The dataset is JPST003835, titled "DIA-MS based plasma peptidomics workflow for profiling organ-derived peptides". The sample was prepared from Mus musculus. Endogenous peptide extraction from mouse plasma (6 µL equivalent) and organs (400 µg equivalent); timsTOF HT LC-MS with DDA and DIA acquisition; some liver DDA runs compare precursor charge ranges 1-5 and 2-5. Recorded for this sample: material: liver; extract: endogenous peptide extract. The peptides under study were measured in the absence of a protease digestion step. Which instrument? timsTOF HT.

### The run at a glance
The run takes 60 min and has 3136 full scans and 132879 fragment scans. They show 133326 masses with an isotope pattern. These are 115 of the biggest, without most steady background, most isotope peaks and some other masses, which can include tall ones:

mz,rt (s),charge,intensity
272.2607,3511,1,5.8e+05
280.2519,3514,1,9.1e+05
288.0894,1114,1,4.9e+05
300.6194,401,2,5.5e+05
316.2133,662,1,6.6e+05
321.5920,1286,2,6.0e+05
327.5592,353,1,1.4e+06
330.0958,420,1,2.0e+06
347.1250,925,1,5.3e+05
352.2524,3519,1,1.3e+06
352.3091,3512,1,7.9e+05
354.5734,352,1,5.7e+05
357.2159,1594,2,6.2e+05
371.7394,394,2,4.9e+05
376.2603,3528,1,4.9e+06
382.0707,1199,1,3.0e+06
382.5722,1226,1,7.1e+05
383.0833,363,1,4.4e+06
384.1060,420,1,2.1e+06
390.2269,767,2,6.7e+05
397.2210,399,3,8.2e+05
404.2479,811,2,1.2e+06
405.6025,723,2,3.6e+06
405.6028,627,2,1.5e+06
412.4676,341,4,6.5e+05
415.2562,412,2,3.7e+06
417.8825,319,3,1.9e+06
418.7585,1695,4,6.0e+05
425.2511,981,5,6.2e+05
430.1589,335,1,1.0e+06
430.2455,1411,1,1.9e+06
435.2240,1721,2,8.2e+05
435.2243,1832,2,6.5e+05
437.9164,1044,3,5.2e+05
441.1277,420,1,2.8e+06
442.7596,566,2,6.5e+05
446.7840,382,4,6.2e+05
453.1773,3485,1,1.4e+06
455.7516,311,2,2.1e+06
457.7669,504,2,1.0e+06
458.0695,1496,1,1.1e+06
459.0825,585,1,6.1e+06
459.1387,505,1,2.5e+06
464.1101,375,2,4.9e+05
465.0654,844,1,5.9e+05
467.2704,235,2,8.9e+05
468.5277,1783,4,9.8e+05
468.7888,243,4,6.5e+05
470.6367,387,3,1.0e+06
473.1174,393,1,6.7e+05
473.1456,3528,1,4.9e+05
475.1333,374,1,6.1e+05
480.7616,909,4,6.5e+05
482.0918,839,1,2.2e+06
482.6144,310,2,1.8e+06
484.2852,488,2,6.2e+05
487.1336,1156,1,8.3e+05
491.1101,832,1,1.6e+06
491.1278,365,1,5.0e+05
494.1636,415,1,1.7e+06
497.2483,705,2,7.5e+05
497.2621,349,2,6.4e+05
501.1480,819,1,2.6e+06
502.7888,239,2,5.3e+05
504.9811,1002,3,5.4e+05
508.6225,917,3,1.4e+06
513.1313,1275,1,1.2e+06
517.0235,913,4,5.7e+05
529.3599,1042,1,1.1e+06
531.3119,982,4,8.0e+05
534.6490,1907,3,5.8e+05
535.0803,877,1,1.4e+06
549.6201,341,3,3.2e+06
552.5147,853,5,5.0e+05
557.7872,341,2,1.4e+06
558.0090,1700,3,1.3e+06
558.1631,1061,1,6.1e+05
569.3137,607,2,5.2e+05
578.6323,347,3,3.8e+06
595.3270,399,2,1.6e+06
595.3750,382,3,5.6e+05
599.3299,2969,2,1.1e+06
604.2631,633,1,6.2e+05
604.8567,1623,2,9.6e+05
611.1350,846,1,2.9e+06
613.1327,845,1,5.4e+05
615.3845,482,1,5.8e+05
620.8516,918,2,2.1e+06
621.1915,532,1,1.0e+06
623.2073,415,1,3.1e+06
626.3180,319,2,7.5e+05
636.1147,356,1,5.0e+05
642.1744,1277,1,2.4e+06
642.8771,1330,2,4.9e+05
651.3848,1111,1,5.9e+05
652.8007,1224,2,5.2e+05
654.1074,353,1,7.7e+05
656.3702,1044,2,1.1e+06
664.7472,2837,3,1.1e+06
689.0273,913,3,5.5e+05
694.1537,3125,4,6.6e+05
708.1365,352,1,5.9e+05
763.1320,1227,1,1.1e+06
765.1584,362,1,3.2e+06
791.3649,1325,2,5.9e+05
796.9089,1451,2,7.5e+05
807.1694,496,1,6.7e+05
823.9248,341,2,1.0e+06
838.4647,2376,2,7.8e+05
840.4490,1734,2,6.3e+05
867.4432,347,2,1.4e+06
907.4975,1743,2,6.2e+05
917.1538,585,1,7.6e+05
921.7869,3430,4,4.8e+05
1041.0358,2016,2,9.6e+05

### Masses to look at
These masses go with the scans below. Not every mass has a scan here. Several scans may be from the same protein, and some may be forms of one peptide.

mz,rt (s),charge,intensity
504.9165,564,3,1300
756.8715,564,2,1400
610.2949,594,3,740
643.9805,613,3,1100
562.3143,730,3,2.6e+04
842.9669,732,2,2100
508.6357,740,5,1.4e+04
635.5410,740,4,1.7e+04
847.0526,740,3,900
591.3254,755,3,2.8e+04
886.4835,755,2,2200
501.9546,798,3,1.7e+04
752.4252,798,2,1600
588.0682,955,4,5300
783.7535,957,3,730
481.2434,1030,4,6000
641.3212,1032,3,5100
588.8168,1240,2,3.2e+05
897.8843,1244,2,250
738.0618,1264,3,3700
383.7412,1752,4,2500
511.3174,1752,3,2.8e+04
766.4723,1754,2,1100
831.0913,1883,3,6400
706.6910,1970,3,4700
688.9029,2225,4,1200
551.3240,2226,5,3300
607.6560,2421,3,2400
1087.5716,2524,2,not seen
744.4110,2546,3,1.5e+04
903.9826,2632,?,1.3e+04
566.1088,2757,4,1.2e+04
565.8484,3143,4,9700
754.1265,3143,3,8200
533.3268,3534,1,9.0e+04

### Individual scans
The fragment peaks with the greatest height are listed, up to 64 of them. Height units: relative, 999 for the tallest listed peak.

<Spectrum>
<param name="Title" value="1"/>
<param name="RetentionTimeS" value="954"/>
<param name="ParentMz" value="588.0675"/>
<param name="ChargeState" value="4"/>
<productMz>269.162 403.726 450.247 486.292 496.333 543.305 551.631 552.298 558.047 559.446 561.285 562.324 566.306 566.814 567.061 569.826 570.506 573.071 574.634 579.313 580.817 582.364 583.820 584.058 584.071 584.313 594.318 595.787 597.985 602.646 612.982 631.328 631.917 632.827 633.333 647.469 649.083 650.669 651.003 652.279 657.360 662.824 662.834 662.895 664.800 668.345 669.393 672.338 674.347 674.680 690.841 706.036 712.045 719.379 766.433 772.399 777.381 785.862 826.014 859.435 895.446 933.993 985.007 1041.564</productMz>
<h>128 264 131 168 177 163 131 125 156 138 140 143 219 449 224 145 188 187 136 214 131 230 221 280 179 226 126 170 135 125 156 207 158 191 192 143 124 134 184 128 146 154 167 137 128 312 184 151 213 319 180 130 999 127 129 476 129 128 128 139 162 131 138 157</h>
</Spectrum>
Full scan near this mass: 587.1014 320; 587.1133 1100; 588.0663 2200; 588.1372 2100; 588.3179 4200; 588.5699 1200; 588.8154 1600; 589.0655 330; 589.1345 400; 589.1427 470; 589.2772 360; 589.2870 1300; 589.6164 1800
Labelled peaks: 269.162 = y2+, 403.726 = y7++, 543.305 = b9++, 566.306 = y19++++, 582.364 = y5+, 583.820 = precursor-NH3++++, 584.071 = precursor-NH3++++ isotope, 631.328 = y16+++, 632.827 = y11++, 633.333 = y11++ isotope, 669.393 = y6+, 674.347 = y17+++, 674.680 = y17+++ isotope, 712.045 = y18+++, 772.399 = b13++
Shortlist:
- SKLEKQQKDLTEDHSSLLLH (90%)
Source protein: Asialoglycoprotein receptor 1 (Asgr1, P34927)

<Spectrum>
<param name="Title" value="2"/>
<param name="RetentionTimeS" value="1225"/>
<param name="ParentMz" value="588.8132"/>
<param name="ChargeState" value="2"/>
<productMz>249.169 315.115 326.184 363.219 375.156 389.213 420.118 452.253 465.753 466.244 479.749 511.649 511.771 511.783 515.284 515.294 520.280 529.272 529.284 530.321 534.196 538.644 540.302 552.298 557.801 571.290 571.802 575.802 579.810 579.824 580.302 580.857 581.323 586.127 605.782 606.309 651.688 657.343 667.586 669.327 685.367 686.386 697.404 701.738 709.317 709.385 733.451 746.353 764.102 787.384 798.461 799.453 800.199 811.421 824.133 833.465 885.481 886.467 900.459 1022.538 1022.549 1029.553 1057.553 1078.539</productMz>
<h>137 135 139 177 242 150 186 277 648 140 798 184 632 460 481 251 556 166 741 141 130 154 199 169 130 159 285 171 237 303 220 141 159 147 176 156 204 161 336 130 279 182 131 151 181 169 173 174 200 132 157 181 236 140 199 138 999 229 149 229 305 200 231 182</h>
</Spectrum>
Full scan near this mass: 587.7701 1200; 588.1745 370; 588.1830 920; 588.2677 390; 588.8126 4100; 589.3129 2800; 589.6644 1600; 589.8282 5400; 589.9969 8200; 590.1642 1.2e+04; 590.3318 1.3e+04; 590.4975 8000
Labelled peaks: 479.749 = b8++, 511.771 = y8++, 520.280 = b9-H2O++, 529.272 = y4+, 529.284 = b9++, 579.810 = precursor-H2O++, 580.302 = precursor-NH3++, 685.367 = y5+, 798.461 = y6+, 811.421 = b7+, 885.481 = y7+, 1022.538 = y8+, 1057.553 = b9+
Shortlist:
- GPHSLRYFVT (99%)
Source protein: H-2 class I histocompatibility antigen, K-B alpha chain (H2-K1, P01901) (or a close relative)

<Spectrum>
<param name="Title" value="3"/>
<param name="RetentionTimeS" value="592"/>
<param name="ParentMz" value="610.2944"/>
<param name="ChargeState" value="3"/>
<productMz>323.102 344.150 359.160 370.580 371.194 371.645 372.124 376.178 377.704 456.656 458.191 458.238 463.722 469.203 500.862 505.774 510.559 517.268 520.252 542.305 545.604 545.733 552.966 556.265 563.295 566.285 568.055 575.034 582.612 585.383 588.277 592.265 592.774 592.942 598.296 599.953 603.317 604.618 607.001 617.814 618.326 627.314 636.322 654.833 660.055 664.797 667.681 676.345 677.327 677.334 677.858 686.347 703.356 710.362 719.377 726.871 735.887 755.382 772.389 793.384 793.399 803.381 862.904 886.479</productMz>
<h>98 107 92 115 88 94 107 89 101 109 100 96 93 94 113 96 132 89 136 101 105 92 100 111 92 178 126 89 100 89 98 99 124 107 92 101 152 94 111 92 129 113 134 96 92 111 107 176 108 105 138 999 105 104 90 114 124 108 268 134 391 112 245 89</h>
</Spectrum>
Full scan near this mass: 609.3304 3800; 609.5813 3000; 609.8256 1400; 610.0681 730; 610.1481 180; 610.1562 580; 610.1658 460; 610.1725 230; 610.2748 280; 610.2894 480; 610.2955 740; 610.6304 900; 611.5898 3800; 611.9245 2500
Labelled peaks: 344.150 = int(EDV), 359.160 = int(TQE), 371.194 = int(EQL), 377.704 = y8-H2O++, 458.191 = b4+, 604.618 = precursor-NH3+++, 627.314 = y12-NH3++, 677.327 = b13-NH3++, 677.334 = y13-H2O++, 686.347 = y13++, 726.871 = y14-H2O++, 735.887 = y14++, 755.382 = y8-NH3+, 772.389 = y8+, 793.399 = y15++
Shortlist:
- NEDVTQEQLGGAKTHTT (90%)
Source protein: Propionyl-CoA carboxylase beta chain, mitochondrial (Pccb, Q99MN9)

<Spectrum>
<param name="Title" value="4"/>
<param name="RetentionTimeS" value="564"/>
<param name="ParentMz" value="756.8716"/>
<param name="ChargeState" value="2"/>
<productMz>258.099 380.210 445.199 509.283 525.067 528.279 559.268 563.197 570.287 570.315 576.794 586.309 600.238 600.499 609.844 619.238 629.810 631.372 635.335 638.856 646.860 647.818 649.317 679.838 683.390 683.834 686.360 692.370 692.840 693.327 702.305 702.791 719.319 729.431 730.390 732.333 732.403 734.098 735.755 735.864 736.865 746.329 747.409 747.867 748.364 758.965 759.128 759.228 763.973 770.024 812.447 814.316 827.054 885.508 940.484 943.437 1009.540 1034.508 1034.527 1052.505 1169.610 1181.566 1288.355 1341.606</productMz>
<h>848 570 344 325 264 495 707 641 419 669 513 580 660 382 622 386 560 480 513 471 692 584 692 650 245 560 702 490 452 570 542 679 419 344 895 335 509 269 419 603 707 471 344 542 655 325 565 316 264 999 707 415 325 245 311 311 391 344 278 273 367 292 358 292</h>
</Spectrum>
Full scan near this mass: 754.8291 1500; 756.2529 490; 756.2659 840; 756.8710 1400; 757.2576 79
Labelled peaks: 445.199 = b4+, 570.315 = y6+, 576.794 = y11-NH3++, 683.390 = y7+, 683.834 = y13-NH3++, 702.305 = b6+, 747.867 = precursor-H2O++, 748.364 = precursor-NH3++, 940.484 = y9+, 943.437 = b8+, 1169.610 = y11+
Shortlist:
- EDVTQEQLGGAKTH (90%)
Source protein: Propionyl-CoA carboxylase beta chain, mitochondrial (Pccb, Q99MN9)

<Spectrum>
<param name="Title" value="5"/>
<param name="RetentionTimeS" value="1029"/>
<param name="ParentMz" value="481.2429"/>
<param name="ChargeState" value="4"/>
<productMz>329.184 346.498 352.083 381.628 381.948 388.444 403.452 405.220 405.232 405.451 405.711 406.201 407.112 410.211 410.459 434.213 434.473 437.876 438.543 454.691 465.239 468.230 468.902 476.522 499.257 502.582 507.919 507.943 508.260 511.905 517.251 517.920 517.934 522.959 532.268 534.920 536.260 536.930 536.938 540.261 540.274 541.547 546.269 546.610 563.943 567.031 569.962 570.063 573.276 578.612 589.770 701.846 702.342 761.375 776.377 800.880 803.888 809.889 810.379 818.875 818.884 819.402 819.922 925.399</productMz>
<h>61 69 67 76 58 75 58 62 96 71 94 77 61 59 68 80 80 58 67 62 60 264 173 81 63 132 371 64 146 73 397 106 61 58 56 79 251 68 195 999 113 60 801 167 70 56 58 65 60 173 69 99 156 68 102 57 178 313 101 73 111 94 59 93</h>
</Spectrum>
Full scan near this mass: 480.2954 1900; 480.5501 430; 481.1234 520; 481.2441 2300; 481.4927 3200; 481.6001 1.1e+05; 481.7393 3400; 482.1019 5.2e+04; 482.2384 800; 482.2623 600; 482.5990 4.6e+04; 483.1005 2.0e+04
Labelled peaks: 454.691 = b7-NH3++, 468.230 = b11+++, 517.251 = b12+++, 546.269 = b13+++, 578.612 = b14+++, 701.846 = b11++, 702.342 = b11++ isotope, 809.889 = b13-H2O++, 810.379 = b6+, 818.884 = b13++, 925.399 = b7+
Shortlist:
- DHRTYHDLRHAFSPVA (90%)
Source protein: Alpha-2-HS-glycoprotein (Ahsg, P29699)

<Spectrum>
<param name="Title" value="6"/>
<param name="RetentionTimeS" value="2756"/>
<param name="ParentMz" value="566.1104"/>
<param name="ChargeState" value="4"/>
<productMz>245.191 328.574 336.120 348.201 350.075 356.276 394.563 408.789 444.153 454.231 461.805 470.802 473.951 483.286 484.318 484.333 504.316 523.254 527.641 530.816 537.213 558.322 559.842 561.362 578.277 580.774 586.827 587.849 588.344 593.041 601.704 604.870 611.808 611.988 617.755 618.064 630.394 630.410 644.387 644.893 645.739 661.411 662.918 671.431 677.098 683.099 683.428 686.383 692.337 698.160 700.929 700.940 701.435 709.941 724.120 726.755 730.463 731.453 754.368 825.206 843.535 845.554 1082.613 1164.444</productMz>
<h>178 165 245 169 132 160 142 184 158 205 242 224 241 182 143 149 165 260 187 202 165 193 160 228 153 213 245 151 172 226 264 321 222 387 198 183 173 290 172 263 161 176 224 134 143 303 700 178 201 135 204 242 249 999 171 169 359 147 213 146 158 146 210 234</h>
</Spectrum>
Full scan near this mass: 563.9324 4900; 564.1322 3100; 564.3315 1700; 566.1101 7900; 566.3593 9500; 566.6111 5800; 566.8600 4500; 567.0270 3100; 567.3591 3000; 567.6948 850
Labelled peaks: 454.231 = int(PLQD), 461.805 = b8-H2O++, 470.802 = b8++, 484.318 = b4+, 604.870 = y10++, 661.411 = y11++, 683.099 = y17+++, 683.428 = y17+++ isotope, 692.337 = int(PLQDHT), 700.940 = y12-H2O++, 701.435 = y12-NH3++, 709.941 = y12++, 730.463 = b6+, 843.535 = b7+
Shortlist:
- TIIRFVLPLQDHTIKKLLL (90%)
Source protein: Coatomer subunit beta (Copb1, Q9JIF7)

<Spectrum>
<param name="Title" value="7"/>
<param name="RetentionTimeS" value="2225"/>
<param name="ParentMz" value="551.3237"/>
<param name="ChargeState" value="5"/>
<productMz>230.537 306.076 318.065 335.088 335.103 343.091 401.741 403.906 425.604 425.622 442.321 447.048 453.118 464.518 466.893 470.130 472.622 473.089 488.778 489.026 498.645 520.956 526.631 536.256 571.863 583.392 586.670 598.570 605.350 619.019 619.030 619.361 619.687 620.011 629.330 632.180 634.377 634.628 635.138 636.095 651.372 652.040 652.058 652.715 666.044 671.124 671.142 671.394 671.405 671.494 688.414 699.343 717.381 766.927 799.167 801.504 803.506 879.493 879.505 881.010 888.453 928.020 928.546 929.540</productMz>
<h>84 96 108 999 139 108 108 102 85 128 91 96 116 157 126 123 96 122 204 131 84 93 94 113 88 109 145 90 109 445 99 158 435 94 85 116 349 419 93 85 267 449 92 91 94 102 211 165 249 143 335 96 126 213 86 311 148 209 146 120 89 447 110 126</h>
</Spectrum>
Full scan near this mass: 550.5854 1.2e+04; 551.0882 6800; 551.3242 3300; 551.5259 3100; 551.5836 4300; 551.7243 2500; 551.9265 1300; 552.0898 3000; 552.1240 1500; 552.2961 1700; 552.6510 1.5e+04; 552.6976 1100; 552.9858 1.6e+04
Labelled peaks: 586.670 = y14+++, 619.019 = y15+++, 651.372 = y16+++, 671.394 = b6-NH3+, 688.414 = b6+, 717.381 = y11++, 766.927 = y12++, 801.504 = b7+, 879.493 = y14++, 928.020 = y15++, 929.540 = b16-H2O++
Shortlist:
- AFVRLTLPPPKVVDRWNEKRALF (90%)
Source protein: Large ribosomal subunit protein mL51 (Mrpl51, Q9CPY1)

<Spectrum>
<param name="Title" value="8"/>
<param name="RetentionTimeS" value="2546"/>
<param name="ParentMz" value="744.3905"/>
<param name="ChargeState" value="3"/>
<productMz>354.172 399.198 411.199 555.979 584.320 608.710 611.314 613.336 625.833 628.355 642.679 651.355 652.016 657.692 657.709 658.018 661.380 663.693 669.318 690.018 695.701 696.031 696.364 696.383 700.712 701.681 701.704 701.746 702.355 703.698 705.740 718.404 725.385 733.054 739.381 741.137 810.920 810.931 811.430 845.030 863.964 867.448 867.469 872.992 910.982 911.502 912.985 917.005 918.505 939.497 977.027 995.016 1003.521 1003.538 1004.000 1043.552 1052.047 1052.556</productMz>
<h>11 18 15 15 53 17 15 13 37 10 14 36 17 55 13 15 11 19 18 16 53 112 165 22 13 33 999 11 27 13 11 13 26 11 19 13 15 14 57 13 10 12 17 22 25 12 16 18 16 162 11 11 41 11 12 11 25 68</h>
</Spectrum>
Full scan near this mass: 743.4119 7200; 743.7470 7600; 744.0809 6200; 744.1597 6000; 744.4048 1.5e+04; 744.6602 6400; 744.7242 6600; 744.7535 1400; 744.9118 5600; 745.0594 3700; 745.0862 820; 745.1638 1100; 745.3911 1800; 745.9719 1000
Labelled peaks: 354.172 = b4+, 399.198 = y3+, 411.199 = b5+, 611.314 = b7+, 613.336 = y5+, 701.704 = y18+++, 810.920 = y13++, 867.469 = y14++, 910.982 = y15++, 939.497 = y16++, 995.016 = y17-NH3++, 1003.521 = y17++, 1043.552 = y18-NH3++, 1052.047 = y18++
Shortlist:
- GAPQGSLGEYLFERLTLKHD (90%)
Source protein: Ferritin light chain 1 (Ftl1, P29391)

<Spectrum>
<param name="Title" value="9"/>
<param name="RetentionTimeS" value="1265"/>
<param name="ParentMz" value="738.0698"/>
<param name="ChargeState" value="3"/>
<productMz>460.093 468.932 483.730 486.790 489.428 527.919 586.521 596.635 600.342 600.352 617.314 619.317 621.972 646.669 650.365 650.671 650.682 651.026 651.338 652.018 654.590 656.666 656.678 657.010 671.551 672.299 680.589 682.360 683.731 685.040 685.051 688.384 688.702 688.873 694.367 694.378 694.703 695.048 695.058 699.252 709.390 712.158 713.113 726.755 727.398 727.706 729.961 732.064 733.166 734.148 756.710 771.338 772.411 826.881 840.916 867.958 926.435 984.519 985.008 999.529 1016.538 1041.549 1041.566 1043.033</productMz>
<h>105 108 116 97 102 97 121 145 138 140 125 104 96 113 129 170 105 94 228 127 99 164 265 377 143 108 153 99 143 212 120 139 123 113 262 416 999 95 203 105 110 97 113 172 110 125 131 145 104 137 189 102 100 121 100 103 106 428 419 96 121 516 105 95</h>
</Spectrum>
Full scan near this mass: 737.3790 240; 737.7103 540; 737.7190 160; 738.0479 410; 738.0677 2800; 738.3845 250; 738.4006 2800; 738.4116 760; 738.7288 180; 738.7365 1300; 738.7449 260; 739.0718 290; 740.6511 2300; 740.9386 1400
Labelled peaks: 650.365 = b11++, 732.064 = precursor-H2O+++, 772.411 = b13++, 840.916 = b14++, 984.519 = b17++
Shortlist:
- SKLEKQQKDLTEDHSSLLL (60%)
Source protein: Asialoglycoprotein receptor 1 (Asgr1, P34927), if the peptide is right

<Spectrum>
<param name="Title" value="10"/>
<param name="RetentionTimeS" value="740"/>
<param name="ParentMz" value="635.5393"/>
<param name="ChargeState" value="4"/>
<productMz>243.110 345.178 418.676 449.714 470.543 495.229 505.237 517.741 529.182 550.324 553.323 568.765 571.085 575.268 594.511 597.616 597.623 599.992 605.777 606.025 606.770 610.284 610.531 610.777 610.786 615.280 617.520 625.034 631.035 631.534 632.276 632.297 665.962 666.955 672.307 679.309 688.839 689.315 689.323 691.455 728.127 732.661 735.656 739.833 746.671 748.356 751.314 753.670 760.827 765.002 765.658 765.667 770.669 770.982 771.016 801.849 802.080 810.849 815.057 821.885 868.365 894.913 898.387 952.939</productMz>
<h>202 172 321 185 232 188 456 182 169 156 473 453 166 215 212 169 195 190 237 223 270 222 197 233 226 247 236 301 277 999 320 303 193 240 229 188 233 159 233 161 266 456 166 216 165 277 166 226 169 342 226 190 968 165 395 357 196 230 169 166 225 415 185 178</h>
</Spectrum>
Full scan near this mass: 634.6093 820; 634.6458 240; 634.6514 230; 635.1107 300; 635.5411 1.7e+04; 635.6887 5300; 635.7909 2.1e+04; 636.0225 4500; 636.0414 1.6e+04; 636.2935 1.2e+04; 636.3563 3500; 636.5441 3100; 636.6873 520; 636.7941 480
Labelled peaks: 345.178 = b3+, 505.237 = y12+++, 517.741 = y8++, 553.323 = y4+, 631.035 = precursor-H2O++++, 632.276 = y10++, 748.356 = y12-H2O++, 751.314 = b6+, 770.669 = y18+++, 801.849 = b13-H2O++, 810.849 = b13++, 894.913 = y14++, 898.387 = b7+
Shortlist:
- TKDYQDFQHLDNDNDHHQLR (90%)
Source protein: Asialoglycoprotein receptor 1 (Asgr1, P34927)

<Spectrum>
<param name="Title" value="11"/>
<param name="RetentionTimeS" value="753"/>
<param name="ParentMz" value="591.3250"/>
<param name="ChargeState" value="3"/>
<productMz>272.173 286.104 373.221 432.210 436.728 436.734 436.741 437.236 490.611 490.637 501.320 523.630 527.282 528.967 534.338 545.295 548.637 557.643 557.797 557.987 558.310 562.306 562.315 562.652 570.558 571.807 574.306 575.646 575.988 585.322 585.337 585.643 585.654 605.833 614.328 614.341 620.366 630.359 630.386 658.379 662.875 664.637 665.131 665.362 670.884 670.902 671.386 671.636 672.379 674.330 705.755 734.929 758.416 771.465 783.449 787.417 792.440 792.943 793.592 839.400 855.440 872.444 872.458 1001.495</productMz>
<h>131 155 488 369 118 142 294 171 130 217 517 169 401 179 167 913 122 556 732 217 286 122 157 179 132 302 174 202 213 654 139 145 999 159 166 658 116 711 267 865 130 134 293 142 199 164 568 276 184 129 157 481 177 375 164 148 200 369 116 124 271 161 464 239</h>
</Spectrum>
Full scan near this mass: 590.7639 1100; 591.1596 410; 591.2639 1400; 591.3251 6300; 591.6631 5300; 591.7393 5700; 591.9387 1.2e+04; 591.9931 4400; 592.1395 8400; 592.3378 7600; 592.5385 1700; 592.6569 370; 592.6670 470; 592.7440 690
Labelled peaks: 286.104 = b3-H2O+, 373.221 = y3+, 432.210 = b4+, 436.734 = y7++, 501.320 = y4+, 527.282 = b5-H2O+, 545.295 = b5+, 557.797 = y9++, 562.315 = y14+++, 562.652 = y14+++ isotope, 571.807 = b10++, 585.322 = precursor-H2O+++, 585.654 = precursor-H2O+++ isotope, 614.341 = y10++, 630.359 = y5+, 630.386 = a6+, 658.379 = b6+, 670.884 = y11++, 734.929 = y12++, 758.416 = y6+, 771.465 = b7+, 792.440 = y13++, 792.943 = y13++ isotope, 855.440 = y7-NH3+, 872.458 = y7+, 1001.495 = y8+
Shortlist:
- STDKLIIENQEKPRT (99%)
Source protein: LYR motif-containing protein 4 (Lyrm4, Q8K215)

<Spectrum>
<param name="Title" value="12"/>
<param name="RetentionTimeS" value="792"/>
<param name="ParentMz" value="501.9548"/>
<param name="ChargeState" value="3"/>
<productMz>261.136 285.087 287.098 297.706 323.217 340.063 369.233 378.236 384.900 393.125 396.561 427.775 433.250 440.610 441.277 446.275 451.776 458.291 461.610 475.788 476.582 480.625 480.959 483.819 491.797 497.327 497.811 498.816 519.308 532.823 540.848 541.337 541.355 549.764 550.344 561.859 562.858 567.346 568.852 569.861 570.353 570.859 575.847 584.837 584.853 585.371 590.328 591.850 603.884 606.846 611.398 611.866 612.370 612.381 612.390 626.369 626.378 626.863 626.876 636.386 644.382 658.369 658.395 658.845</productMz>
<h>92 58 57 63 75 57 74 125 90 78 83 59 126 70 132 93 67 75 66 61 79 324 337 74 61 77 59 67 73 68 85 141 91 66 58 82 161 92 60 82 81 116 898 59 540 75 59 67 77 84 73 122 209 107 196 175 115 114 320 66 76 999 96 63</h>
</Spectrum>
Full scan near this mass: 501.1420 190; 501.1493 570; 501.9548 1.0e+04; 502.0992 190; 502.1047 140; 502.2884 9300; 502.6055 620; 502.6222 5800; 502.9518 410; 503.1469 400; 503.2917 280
Labelled peaks: 441.277 = b8++, 480.625 = precursor-CH4SO+++, 480.959 = precursor-CH4SO+++ isotope, 497.811 = b9++, 532.823 = b10-NH3++, 541.337 = b10++, 575.847 = b11-H2O++, 584.853 = b11++, 658.369 = b12++
Shortlist:
- RAKGRVVNISSM(ox)LG (90%)
Source protein: D-beta-hydroxybutyrate dehydrogenase, mitochondrial (Bdh1, Q80XN0)

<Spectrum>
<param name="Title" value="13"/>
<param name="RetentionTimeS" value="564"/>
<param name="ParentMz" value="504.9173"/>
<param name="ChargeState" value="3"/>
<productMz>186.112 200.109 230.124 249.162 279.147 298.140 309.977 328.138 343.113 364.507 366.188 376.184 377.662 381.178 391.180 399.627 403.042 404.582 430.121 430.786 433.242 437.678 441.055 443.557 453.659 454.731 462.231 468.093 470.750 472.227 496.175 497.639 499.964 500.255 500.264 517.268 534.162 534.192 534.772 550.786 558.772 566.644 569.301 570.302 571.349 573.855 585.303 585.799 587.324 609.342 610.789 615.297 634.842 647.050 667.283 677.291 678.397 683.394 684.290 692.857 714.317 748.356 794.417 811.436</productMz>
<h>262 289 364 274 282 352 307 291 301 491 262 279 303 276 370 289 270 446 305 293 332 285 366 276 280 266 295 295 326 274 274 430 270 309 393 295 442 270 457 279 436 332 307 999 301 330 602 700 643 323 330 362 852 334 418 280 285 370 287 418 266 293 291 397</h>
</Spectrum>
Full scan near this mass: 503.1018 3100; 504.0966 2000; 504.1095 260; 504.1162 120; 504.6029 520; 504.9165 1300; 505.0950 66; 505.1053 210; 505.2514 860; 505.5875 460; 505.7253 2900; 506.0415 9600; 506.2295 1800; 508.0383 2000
Labelled peaks: 462.231 = y9-NH3++, 470.750 = y9++, 534.772 = y10++, 570.302 = y6+, 585.303 = y11++, 634.842 = y12++, 683.394 = y7+, 684.290 = b6-H2O+, 794.417 = y8-NH3+, 811.436 = y8+
Shortlist:
- EDVTQEQLGGAKTH (99%)
Source protein: Propionyl-CoA carboxylase beta chain, mitochondrial (Pccb, Q99MN9)

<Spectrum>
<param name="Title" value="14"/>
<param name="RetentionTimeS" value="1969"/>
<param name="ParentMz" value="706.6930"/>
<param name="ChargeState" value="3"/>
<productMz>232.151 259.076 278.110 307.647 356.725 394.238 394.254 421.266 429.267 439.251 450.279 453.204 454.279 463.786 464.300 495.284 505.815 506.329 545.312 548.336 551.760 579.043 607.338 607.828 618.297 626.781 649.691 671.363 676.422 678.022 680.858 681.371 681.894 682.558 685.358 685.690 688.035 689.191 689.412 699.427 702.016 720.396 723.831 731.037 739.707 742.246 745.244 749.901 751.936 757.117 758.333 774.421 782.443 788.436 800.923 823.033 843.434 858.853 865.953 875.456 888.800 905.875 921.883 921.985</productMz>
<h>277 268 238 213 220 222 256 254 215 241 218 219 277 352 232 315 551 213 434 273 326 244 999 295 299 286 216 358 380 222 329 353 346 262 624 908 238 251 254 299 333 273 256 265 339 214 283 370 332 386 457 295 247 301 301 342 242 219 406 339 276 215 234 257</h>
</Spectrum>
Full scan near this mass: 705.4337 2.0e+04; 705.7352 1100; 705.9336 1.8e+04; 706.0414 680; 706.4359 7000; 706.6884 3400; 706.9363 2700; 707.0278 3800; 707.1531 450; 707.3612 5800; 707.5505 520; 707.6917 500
Labelled peaks: 259.076 = b2-NH3+, 453.204 = b7++, 545.312 = y4+, 607.338 = y11++, 680.858 = y12++, 685.358 = precursor-CH4SO+++, 685.690 = precursor-CH4SO+++ isotope, 758.333 = b6+, 788.436 = y6+, 875.456 = y7+, 921.985 = y16++
Shortlist:
- M(ox)QIMTHFPGAISDKIYIH (85%)
Source protein: D-beta-hydroxybutyrate dehydrogenase, mitochondrial (Bdh1, Q80XN0)

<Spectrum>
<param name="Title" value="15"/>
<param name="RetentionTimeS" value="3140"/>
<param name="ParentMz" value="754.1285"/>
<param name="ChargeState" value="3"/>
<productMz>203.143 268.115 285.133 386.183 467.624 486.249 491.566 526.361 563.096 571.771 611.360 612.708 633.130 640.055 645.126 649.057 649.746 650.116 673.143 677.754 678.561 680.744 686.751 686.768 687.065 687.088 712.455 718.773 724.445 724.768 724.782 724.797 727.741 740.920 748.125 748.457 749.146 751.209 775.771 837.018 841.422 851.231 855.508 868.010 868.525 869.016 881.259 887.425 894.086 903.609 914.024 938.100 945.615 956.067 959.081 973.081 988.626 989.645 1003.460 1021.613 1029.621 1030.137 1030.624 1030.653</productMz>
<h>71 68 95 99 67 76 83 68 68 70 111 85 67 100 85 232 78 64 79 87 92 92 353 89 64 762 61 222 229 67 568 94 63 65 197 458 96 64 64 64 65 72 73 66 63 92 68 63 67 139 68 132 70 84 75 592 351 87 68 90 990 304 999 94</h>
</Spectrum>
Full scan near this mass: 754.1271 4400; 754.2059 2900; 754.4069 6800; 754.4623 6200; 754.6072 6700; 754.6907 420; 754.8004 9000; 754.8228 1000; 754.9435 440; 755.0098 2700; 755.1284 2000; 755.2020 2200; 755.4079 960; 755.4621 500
Labelled peaks: 285.133 = b2+, 386.183 = b3+, 526.361 = y5+, 748.125 = precursor-H2O+++, 748.457 = precursor-NH3+++, 868.010 = b15++, 938.100 = y17++, 973.081 = b17++, 988.626 = y18++, 1029.621 = b18++
Shortlist:
- FHTAPVRSLFLLRPVPILLA (90%)
Source protein: Phosphatidylserine decarboxylase proenzyme, mitochondrial (Pisd, Q8BSF4)

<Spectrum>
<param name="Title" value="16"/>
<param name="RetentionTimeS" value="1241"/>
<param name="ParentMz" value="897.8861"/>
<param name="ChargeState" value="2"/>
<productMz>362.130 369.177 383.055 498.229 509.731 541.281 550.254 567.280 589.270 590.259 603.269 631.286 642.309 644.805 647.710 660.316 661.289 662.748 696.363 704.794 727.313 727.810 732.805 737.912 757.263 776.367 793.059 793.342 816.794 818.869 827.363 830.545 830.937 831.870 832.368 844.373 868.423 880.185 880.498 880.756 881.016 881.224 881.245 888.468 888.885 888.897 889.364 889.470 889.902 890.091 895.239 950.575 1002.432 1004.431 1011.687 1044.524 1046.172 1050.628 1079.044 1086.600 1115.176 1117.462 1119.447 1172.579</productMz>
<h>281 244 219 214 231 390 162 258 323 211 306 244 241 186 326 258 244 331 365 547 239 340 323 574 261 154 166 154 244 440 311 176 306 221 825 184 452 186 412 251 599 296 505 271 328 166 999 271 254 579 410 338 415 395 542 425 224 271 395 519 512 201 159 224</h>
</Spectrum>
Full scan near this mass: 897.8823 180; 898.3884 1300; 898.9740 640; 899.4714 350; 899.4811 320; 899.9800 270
Labelled peaks: 362.130 = y3+, 369.177 = b3-H2O+, 550.254 = b4+, 603.269 = b9++, 661.289 = b5-NH3+, 704.794 = y11++, 727.313 = y6+, 793.342 = b6+, 831.870 = b13++, 888.885 = precursor-H2O++, 889.364 = precursor-NH3++, 1002.432 = y8+, 1117.462 = y9+
Shortlist:
- (ac)-TKDYQDFQHLDNDN (99%)
Source protein: Asialoglycoprotein receptor 1 (Asgr1, P34927)

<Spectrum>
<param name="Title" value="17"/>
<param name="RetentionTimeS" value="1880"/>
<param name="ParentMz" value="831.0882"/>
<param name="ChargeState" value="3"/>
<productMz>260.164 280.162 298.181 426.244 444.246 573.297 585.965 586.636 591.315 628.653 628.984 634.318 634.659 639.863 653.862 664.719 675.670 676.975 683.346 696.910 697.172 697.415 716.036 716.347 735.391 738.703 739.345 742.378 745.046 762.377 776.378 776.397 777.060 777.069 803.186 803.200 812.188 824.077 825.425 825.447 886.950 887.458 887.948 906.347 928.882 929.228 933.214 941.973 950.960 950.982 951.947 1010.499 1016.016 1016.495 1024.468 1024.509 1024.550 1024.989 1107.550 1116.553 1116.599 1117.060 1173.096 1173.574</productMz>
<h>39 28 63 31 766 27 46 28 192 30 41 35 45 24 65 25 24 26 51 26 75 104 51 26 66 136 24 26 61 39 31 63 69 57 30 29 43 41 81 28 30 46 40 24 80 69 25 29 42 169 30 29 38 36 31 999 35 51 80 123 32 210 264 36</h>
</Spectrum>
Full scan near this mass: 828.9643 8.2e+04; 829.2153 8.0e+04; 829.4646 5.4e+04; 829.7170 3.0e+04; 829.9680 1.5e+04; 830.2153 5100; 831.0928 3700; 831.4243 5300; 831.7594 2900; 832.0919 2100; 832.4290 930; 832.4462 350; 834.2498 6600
Labelled peaks: 260.164 = y2+, 444.246 = y4+, 591.315 = y5+, 653.862 = b12++, 735.391 = b13++, 886.950 = b16++, 887.458 = b16++ isotope, 941.973 = b17-H2O++, 950.982 = b17++, 1024.509 = b18++, 1107.550 = b20-H2O++, 1116.553 = b20++, 1117.060 = b20++ isotope, 1173.096 = b21++
Shortlist:
- TTRKTPQGPPEIYSDTQFPSLQ (90%)
Source protein: Protein CDV3 (Cdv3, Q4VAA2)

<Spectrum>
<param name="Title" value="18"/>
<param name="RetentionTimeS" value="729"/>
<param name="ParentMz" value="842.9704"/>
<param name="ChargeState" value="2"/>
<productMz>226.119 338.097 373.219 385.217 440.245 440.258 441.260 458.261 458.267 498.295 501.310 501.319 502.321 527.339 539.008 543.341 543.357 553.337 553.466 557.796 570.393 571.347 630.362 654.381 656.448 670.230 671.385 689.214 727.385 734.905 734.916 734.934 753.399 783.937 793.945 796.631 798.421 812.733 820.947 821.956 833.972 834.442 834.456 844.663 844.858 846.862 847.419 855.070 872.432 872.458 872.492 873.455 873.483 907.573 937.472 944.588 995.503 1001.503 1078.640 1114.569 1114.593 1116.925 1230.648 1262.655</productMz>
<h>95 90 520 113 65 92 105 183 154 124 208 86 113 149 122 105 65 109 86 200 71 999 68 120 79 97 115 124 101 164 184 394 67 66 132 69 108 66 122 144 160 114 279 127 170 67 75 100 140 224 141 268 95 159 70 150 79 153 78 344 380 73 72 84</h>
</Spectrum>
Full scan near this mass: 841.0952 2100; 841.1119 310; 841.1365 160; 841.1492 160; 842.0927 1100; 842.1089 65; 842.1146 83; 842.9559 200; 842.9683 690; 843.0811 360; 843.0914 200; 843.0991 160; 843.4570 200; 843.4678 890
Against scan 11, this peptide measures about 87.03 Da lighter. Shared peaks include that scan's y3+, y4+, y5+, y7+, y8+, y9++ and y12++. Shifted by that mass: scan 11's b5+ to 458.261 (b4+ here), b6+ to 571.347 (b5+ here).
Labelled peaks: 373.219 = y3+, 440.245 = b4-H2O+, 458.261 = b4+, 501.319 = y4+, 553.337 = b5-H2O+, 557.796 = y9++, 571.347 = b5+, 630.362 = y5+, 734.934 = y12++, 783.937 = y13-NH3++, 833.972 = precursor-H2O++, 834.456 = precursor-NH3++, 872.458 = y7+, 1001.503 = y8+, 1114.593 = y9+
Shortlist:
- TDKLIIENQEKPRT (99%)
Source protein: LYR motif-containing protein 4 (Lyrm4, Q8K215)

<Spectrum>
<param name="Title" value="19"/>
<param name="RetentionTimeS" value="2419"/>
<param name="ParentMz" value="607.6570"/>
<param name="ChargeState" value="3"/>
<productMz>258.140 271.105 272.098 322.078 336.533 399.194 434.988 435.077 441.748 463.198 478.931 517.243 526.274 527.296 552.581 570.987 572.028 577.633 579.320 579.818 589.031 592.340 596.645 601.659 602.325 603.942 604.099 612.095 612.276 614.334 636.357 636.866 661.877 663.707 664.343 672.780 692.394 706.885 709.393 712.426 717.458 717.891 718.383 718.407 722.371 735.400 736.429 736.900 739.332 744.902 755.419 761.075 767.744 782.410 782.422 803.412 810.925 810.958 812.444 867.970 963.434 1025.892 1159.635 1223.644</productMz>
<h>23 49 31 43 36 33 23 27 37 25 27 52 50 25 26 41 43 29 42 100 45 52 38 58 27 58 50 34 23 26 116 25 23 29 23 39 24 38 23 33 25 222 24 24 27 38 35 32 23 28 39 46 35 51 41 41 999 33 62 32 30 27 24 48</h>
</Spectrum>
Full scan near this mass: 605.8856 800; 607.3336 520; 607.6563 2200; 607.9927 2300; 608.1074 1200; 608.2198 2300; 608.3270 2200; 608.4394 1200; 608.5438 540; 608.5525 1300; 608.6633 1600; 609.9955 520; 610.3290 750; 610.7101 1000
Labelled peaks: 258.140 = b3+, 271.105 = y2+, 399.194 = y3+, 579.818 = y9++, 601.659 = precursor-H2O+++, 636.357 = y10++, 709.393 = y6-NH3+, 717.891 = y11++, 782.410 = y12++, 810.925 = y13++
Shortlist:
- SLGEYLFERLTLKHD (99%)
Source protein: Ferritin light chain 1 (Ftl1, P29391)

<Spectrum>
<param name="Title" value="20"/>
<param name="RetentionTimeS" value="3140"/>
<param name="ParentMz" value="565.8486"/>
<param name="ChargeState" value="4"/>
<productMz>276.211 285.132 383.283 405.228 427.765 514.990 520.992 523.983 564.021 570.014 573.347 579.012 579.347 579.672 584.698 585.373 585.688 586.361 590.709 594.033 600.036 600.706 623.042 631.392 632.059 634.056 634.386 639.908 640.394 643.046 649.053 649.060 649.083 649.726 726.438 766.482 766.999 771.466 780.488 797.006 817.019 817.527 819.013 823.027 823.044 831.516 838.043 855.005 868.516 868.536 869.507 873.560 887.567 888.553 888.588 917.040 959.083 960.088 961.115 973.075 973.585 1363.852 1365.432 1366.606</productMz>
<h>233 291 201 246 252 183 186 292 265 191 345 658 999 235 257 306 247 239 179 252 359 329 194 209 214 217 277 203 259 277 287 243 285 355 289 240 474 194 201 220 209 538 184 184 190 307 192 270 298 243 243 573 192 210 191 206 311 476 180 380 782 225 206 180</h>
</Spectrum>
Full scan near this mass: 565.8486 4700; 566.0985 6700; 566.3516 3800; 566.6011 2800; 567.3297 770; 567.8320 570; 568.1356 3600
Labelled peaks: 285.132 = b2+, 405.228 = b7++, 579.012 = b15+++, 579.347 = b15+++ isotope, 649.053 = b17+++, 973.075 = b17++, 973.585 = b17++ isotope
Shortlist:
- FHTAPVRSLFLLRPVPILLA (60%)
Source protein: Phosphatidylserine decarboxylase proenzyme, mitochondrial (Pisd, Q8BSF4), if the peptide is right

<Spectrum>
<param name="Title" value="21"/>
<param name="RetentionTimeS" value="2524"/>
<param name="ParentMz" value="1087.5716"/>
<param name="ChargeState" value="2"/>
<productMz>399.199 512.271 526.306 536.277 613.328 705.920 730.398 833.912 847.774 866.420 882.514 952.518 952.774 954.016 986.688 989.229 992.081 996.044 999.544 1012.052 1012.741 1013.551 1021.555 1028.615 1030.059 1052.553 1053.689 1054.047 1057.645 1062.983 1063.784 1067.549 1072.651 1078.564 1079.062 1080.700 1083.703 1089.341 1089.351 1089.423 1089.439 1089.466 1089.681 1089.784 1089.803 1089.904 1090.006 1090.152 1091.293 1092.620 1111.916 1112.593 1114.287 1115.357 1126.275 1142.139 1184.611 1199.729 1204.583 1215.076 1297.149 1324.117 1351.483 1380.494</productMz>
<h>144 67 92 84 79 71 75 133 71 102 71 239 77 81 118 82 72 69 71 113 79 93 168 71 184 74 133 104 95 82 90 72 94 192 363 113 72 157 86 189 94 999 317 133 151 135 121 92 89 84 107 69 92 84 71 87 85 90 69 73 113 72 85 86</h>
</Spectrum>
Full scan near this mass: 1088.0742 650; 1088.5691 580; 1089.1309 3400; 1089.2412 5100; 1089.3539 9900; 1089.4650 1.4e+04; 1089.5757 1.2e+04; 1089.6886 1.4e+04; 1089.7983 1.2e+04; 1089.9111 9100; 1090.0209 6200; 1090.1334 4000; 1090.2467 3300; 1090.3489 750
Labelled peaks: 399.199 = y3+, 536.277 = b6-H2O+, 613.328 = y5+, 882.514 = y7+, 952.518 = b17++, 1012.052 = b18-H2O++, 1078.564 = precursor-H2O++, 1079.062 = precursor-NH3++
Shortlist:
- APQGSLGEYLFERLTLKHD (60%)
Source protein: Ferritin light chain 1 (Ftl1, P29391), if the peptide is right

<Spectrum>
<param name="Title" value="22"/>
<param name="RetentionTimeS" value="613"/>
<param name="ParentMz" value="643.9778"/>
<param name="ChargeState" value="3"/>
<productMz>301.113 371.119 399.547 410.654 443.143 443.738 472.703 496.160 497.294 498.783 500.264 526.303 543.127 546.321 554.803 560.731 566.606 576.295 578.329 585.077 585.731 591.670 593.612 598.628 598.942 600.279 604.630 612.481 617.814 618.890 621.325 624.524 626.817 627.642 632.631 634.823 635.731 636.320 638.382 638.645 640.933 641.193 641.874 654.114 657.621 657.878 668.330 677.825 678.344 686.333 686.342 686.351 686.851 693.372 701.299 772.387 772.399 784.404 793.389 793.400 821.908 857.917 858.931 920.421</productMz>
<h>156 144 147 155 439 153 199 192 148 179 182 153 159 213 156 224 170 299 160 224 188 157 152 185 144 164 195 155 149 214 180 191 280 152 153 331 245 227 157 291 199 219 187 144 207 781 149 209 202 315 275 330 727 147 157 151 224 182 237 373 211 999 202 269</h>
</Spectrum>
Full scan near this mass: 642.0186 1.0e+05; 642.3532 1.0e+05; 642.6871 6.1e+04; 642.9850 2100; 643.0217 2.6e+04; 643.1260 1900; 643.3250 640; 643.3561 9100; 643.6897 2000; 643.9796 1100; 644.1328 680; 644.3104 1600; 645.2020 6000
Against scan 3, this peptide measures about 101.05 Da heavier. The peaks in common include scan 3's y8+, y13++ and y15++.
Labelled peaks: 443.143 = b4-NH3+, 626.817 = y12-H2O++, 677.825 = y13-NH3++, 686.351 = y13++, 772.399 = y8+, 784.404 = y15-H2O++, 793.389 = y15++, 857.917 = y16++
Shortlist:
- TNEDVTQEQLGGAKTHTT (60%)
Source protein: Propionyl-CoA carboxylase beta chain, mitochondrial (Pccb, Q99MN9), if the peptide is right

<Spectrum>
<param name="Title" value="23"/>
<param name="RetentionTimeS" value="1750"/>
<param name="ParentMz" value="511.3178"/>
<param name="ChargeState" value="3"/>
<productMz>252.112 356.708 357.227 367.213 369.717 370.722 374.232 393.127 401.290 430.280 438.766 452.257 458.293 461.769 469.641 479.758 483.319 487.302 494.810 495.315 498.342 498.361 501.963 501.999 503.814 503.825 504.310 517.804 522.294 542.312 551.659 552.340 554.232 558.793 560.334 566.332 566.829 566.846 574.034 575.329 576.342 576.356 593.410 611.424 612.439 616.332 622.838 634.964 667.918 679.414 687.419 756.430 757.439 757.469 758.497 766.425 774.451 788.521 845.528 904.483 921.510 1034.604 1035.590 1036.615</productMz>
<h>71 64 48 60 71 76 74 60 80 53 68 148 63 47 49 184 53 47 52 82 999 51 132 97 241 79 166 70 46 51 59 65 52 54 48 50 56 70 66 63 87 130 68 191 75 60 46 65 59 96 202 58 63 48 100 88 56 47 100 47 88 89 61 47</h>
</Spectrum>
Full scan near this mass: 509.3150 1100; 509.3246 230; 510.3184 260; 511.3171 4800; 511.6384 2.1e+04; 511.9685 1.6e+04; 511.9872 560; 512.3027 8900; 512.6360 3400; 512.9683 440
Labelled peaks: 357.227 = b3+, 401.290 = y3+, 452.257 = b8-H2O++, 487.302 = int(RTTK), 498.342 = y4+, 517.804 = b9++, 566.332 = b10++, 566.829 = b10++ isotope, 611.424 = y5+, 679.414 = b12++, 687.419 = b6+, 756.430 = b7-H2O+, 758.497 = y6+, 774.451 = b7+, 845.528 = y7+, 904.483 = b8-NH3+, 921.510 = b8+, 1034.604 = b9+
Shortlist:
- TVRTTKSFLPLLR (99%)
Source protein: D-beta-hydroxybutyrate dehydrogenase, mitochondrial (Bdh1, Q80XN0)

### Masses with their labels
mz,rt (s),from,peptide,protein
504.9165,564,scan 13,EDVTQEQLGGAKTH,Pccb
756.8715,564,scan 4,EDVTQEQLGGAKTH,Pccb
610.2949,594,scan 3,NEDVTQEQLGGAKTHTT,Pccb
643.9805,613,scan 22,TNEDVTQEQLGGAKTHTT (uncertain),"Pccb, if the peptide is right"
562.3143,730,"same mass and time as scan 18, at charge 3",TDKLIIENQEKPRT,Lyrm4
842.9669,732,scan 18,TDKLIIENQEKPRT,Lyrm4
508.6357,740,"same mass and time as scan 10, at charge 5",TKDYQDFQHLDNDNDHHQLR,Asgr1
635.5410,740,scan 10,TKDYQDFQHLDNDNDHHQLR,Asgr1
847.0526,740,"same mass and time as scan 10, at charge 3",TKDYQDFQHLDNDNDHHQLR,Asgr1
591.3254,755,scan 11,STDKLIIENQEKPRT,Lyrm4
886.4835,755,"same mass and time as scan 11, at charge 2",STDKLIIENQEKPRT,Lyrm4
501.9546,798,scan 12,RAKGRVVNISSM(ox)LG,Bdh1
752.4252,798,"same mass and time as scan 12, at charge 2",RAKGRVVNISSM(ox)LG,Bdh1
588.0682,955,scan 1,SKLEKQQKDLTEDHSSLLLH,Asgr1
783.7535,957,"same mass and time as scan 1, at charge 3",SKLEKQQKDLTEDHSSLLLH,Asgr1
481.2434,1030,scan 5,DHRTYHDLRHAFSPVA,Ahsg
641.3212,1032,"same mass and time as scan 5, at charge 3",DHRTYHDLRHAFSPVA,Ahsg
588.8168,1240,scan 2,GPHSLRYFVT,H2-K1 (or a close relative)
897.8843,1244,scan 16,(ac)-TKDYQDFQHLDNDN,Asgr1
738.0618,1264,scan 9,SKLEKQQKDLTEDHSSLLL (uncertain),"Asgr1, if the peptide is right"
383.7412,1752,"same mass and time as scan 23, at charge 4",TVRTTKSFLPLLR,Bdh1
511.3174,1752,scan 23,TVRTTKSFLPLLR,Bdh1
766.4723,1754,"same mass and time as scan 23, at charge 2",TVRTTKSFLPLLR,Bdh1
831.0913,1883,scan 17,TTRKTPQGPPEIYSDTQFPSLQ,Cdv3
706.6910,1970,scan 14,M(ox)QIMTHFPGAISDKIYIH,Bdh1
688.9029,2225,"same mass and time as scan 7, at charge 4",AFVRLTLPPPKVVDRWNEKRALF,Mrpl51
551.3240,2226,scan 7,AFVRLTLPPPKVVDRWNEKRALF,Mrpl51
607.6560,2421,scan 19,SLGEYLFERLTLKHD,Ftl1
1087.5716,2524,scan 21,APQGSLGEYLFERLTLKHD (uncertain),"Ftl1, if the peptide is right"
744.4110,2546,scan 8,GAPQGSLGEYLFERLTLKHD,Ftl1
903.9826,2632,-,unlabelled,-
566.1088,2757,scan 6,TIIRFVLPLQDHTIKKLLL,Copb1
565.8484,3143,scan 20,FHTAPVRSLFLLRPVPILLA (uncertain),"Pisd, if the peptide is right"
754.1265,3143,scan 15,FHTAPVRSLFLLRPVPILLA,Pisd
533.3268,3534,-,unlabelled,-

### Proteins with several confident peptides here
- Scans 1, 10 and 16: 3 peptides of Asialoglycoprotein receptor 1 (Asgr1, P34927). These scans cover residues 2-21 and 106-125 of its 284 residues. Scan 9 may belong here too.
- Scans 3, 4 and 13: 2 peptides of Propionyl-CoA carboxylase beta chain, mitochondrial (Pccb, Q99MN9). These scans cover residues 238-254 of its 541 residues. Scan 22 may belong here too.
- Scans 8 and 19: 2 peptides of Ferritin light chain 1 (Ftl1, P29391). These scans cover residues 164-183 of its 183 residues. Scan 21 may belong here too.
- Scans 11 and 18: 2 peptides of LYR motif-containing protein 4 (Lyrm4, Q8K215). These scans cover residues 77-91 of its 91 residues.
- Scans 12, 14 and 23: 3 peptides of D-beta-hydroxybutyrate dehydrogenase, mitochondrial (Bdh1, Q80XN0). These scans cover residues 172-198 and 326-343 of its 343 residues.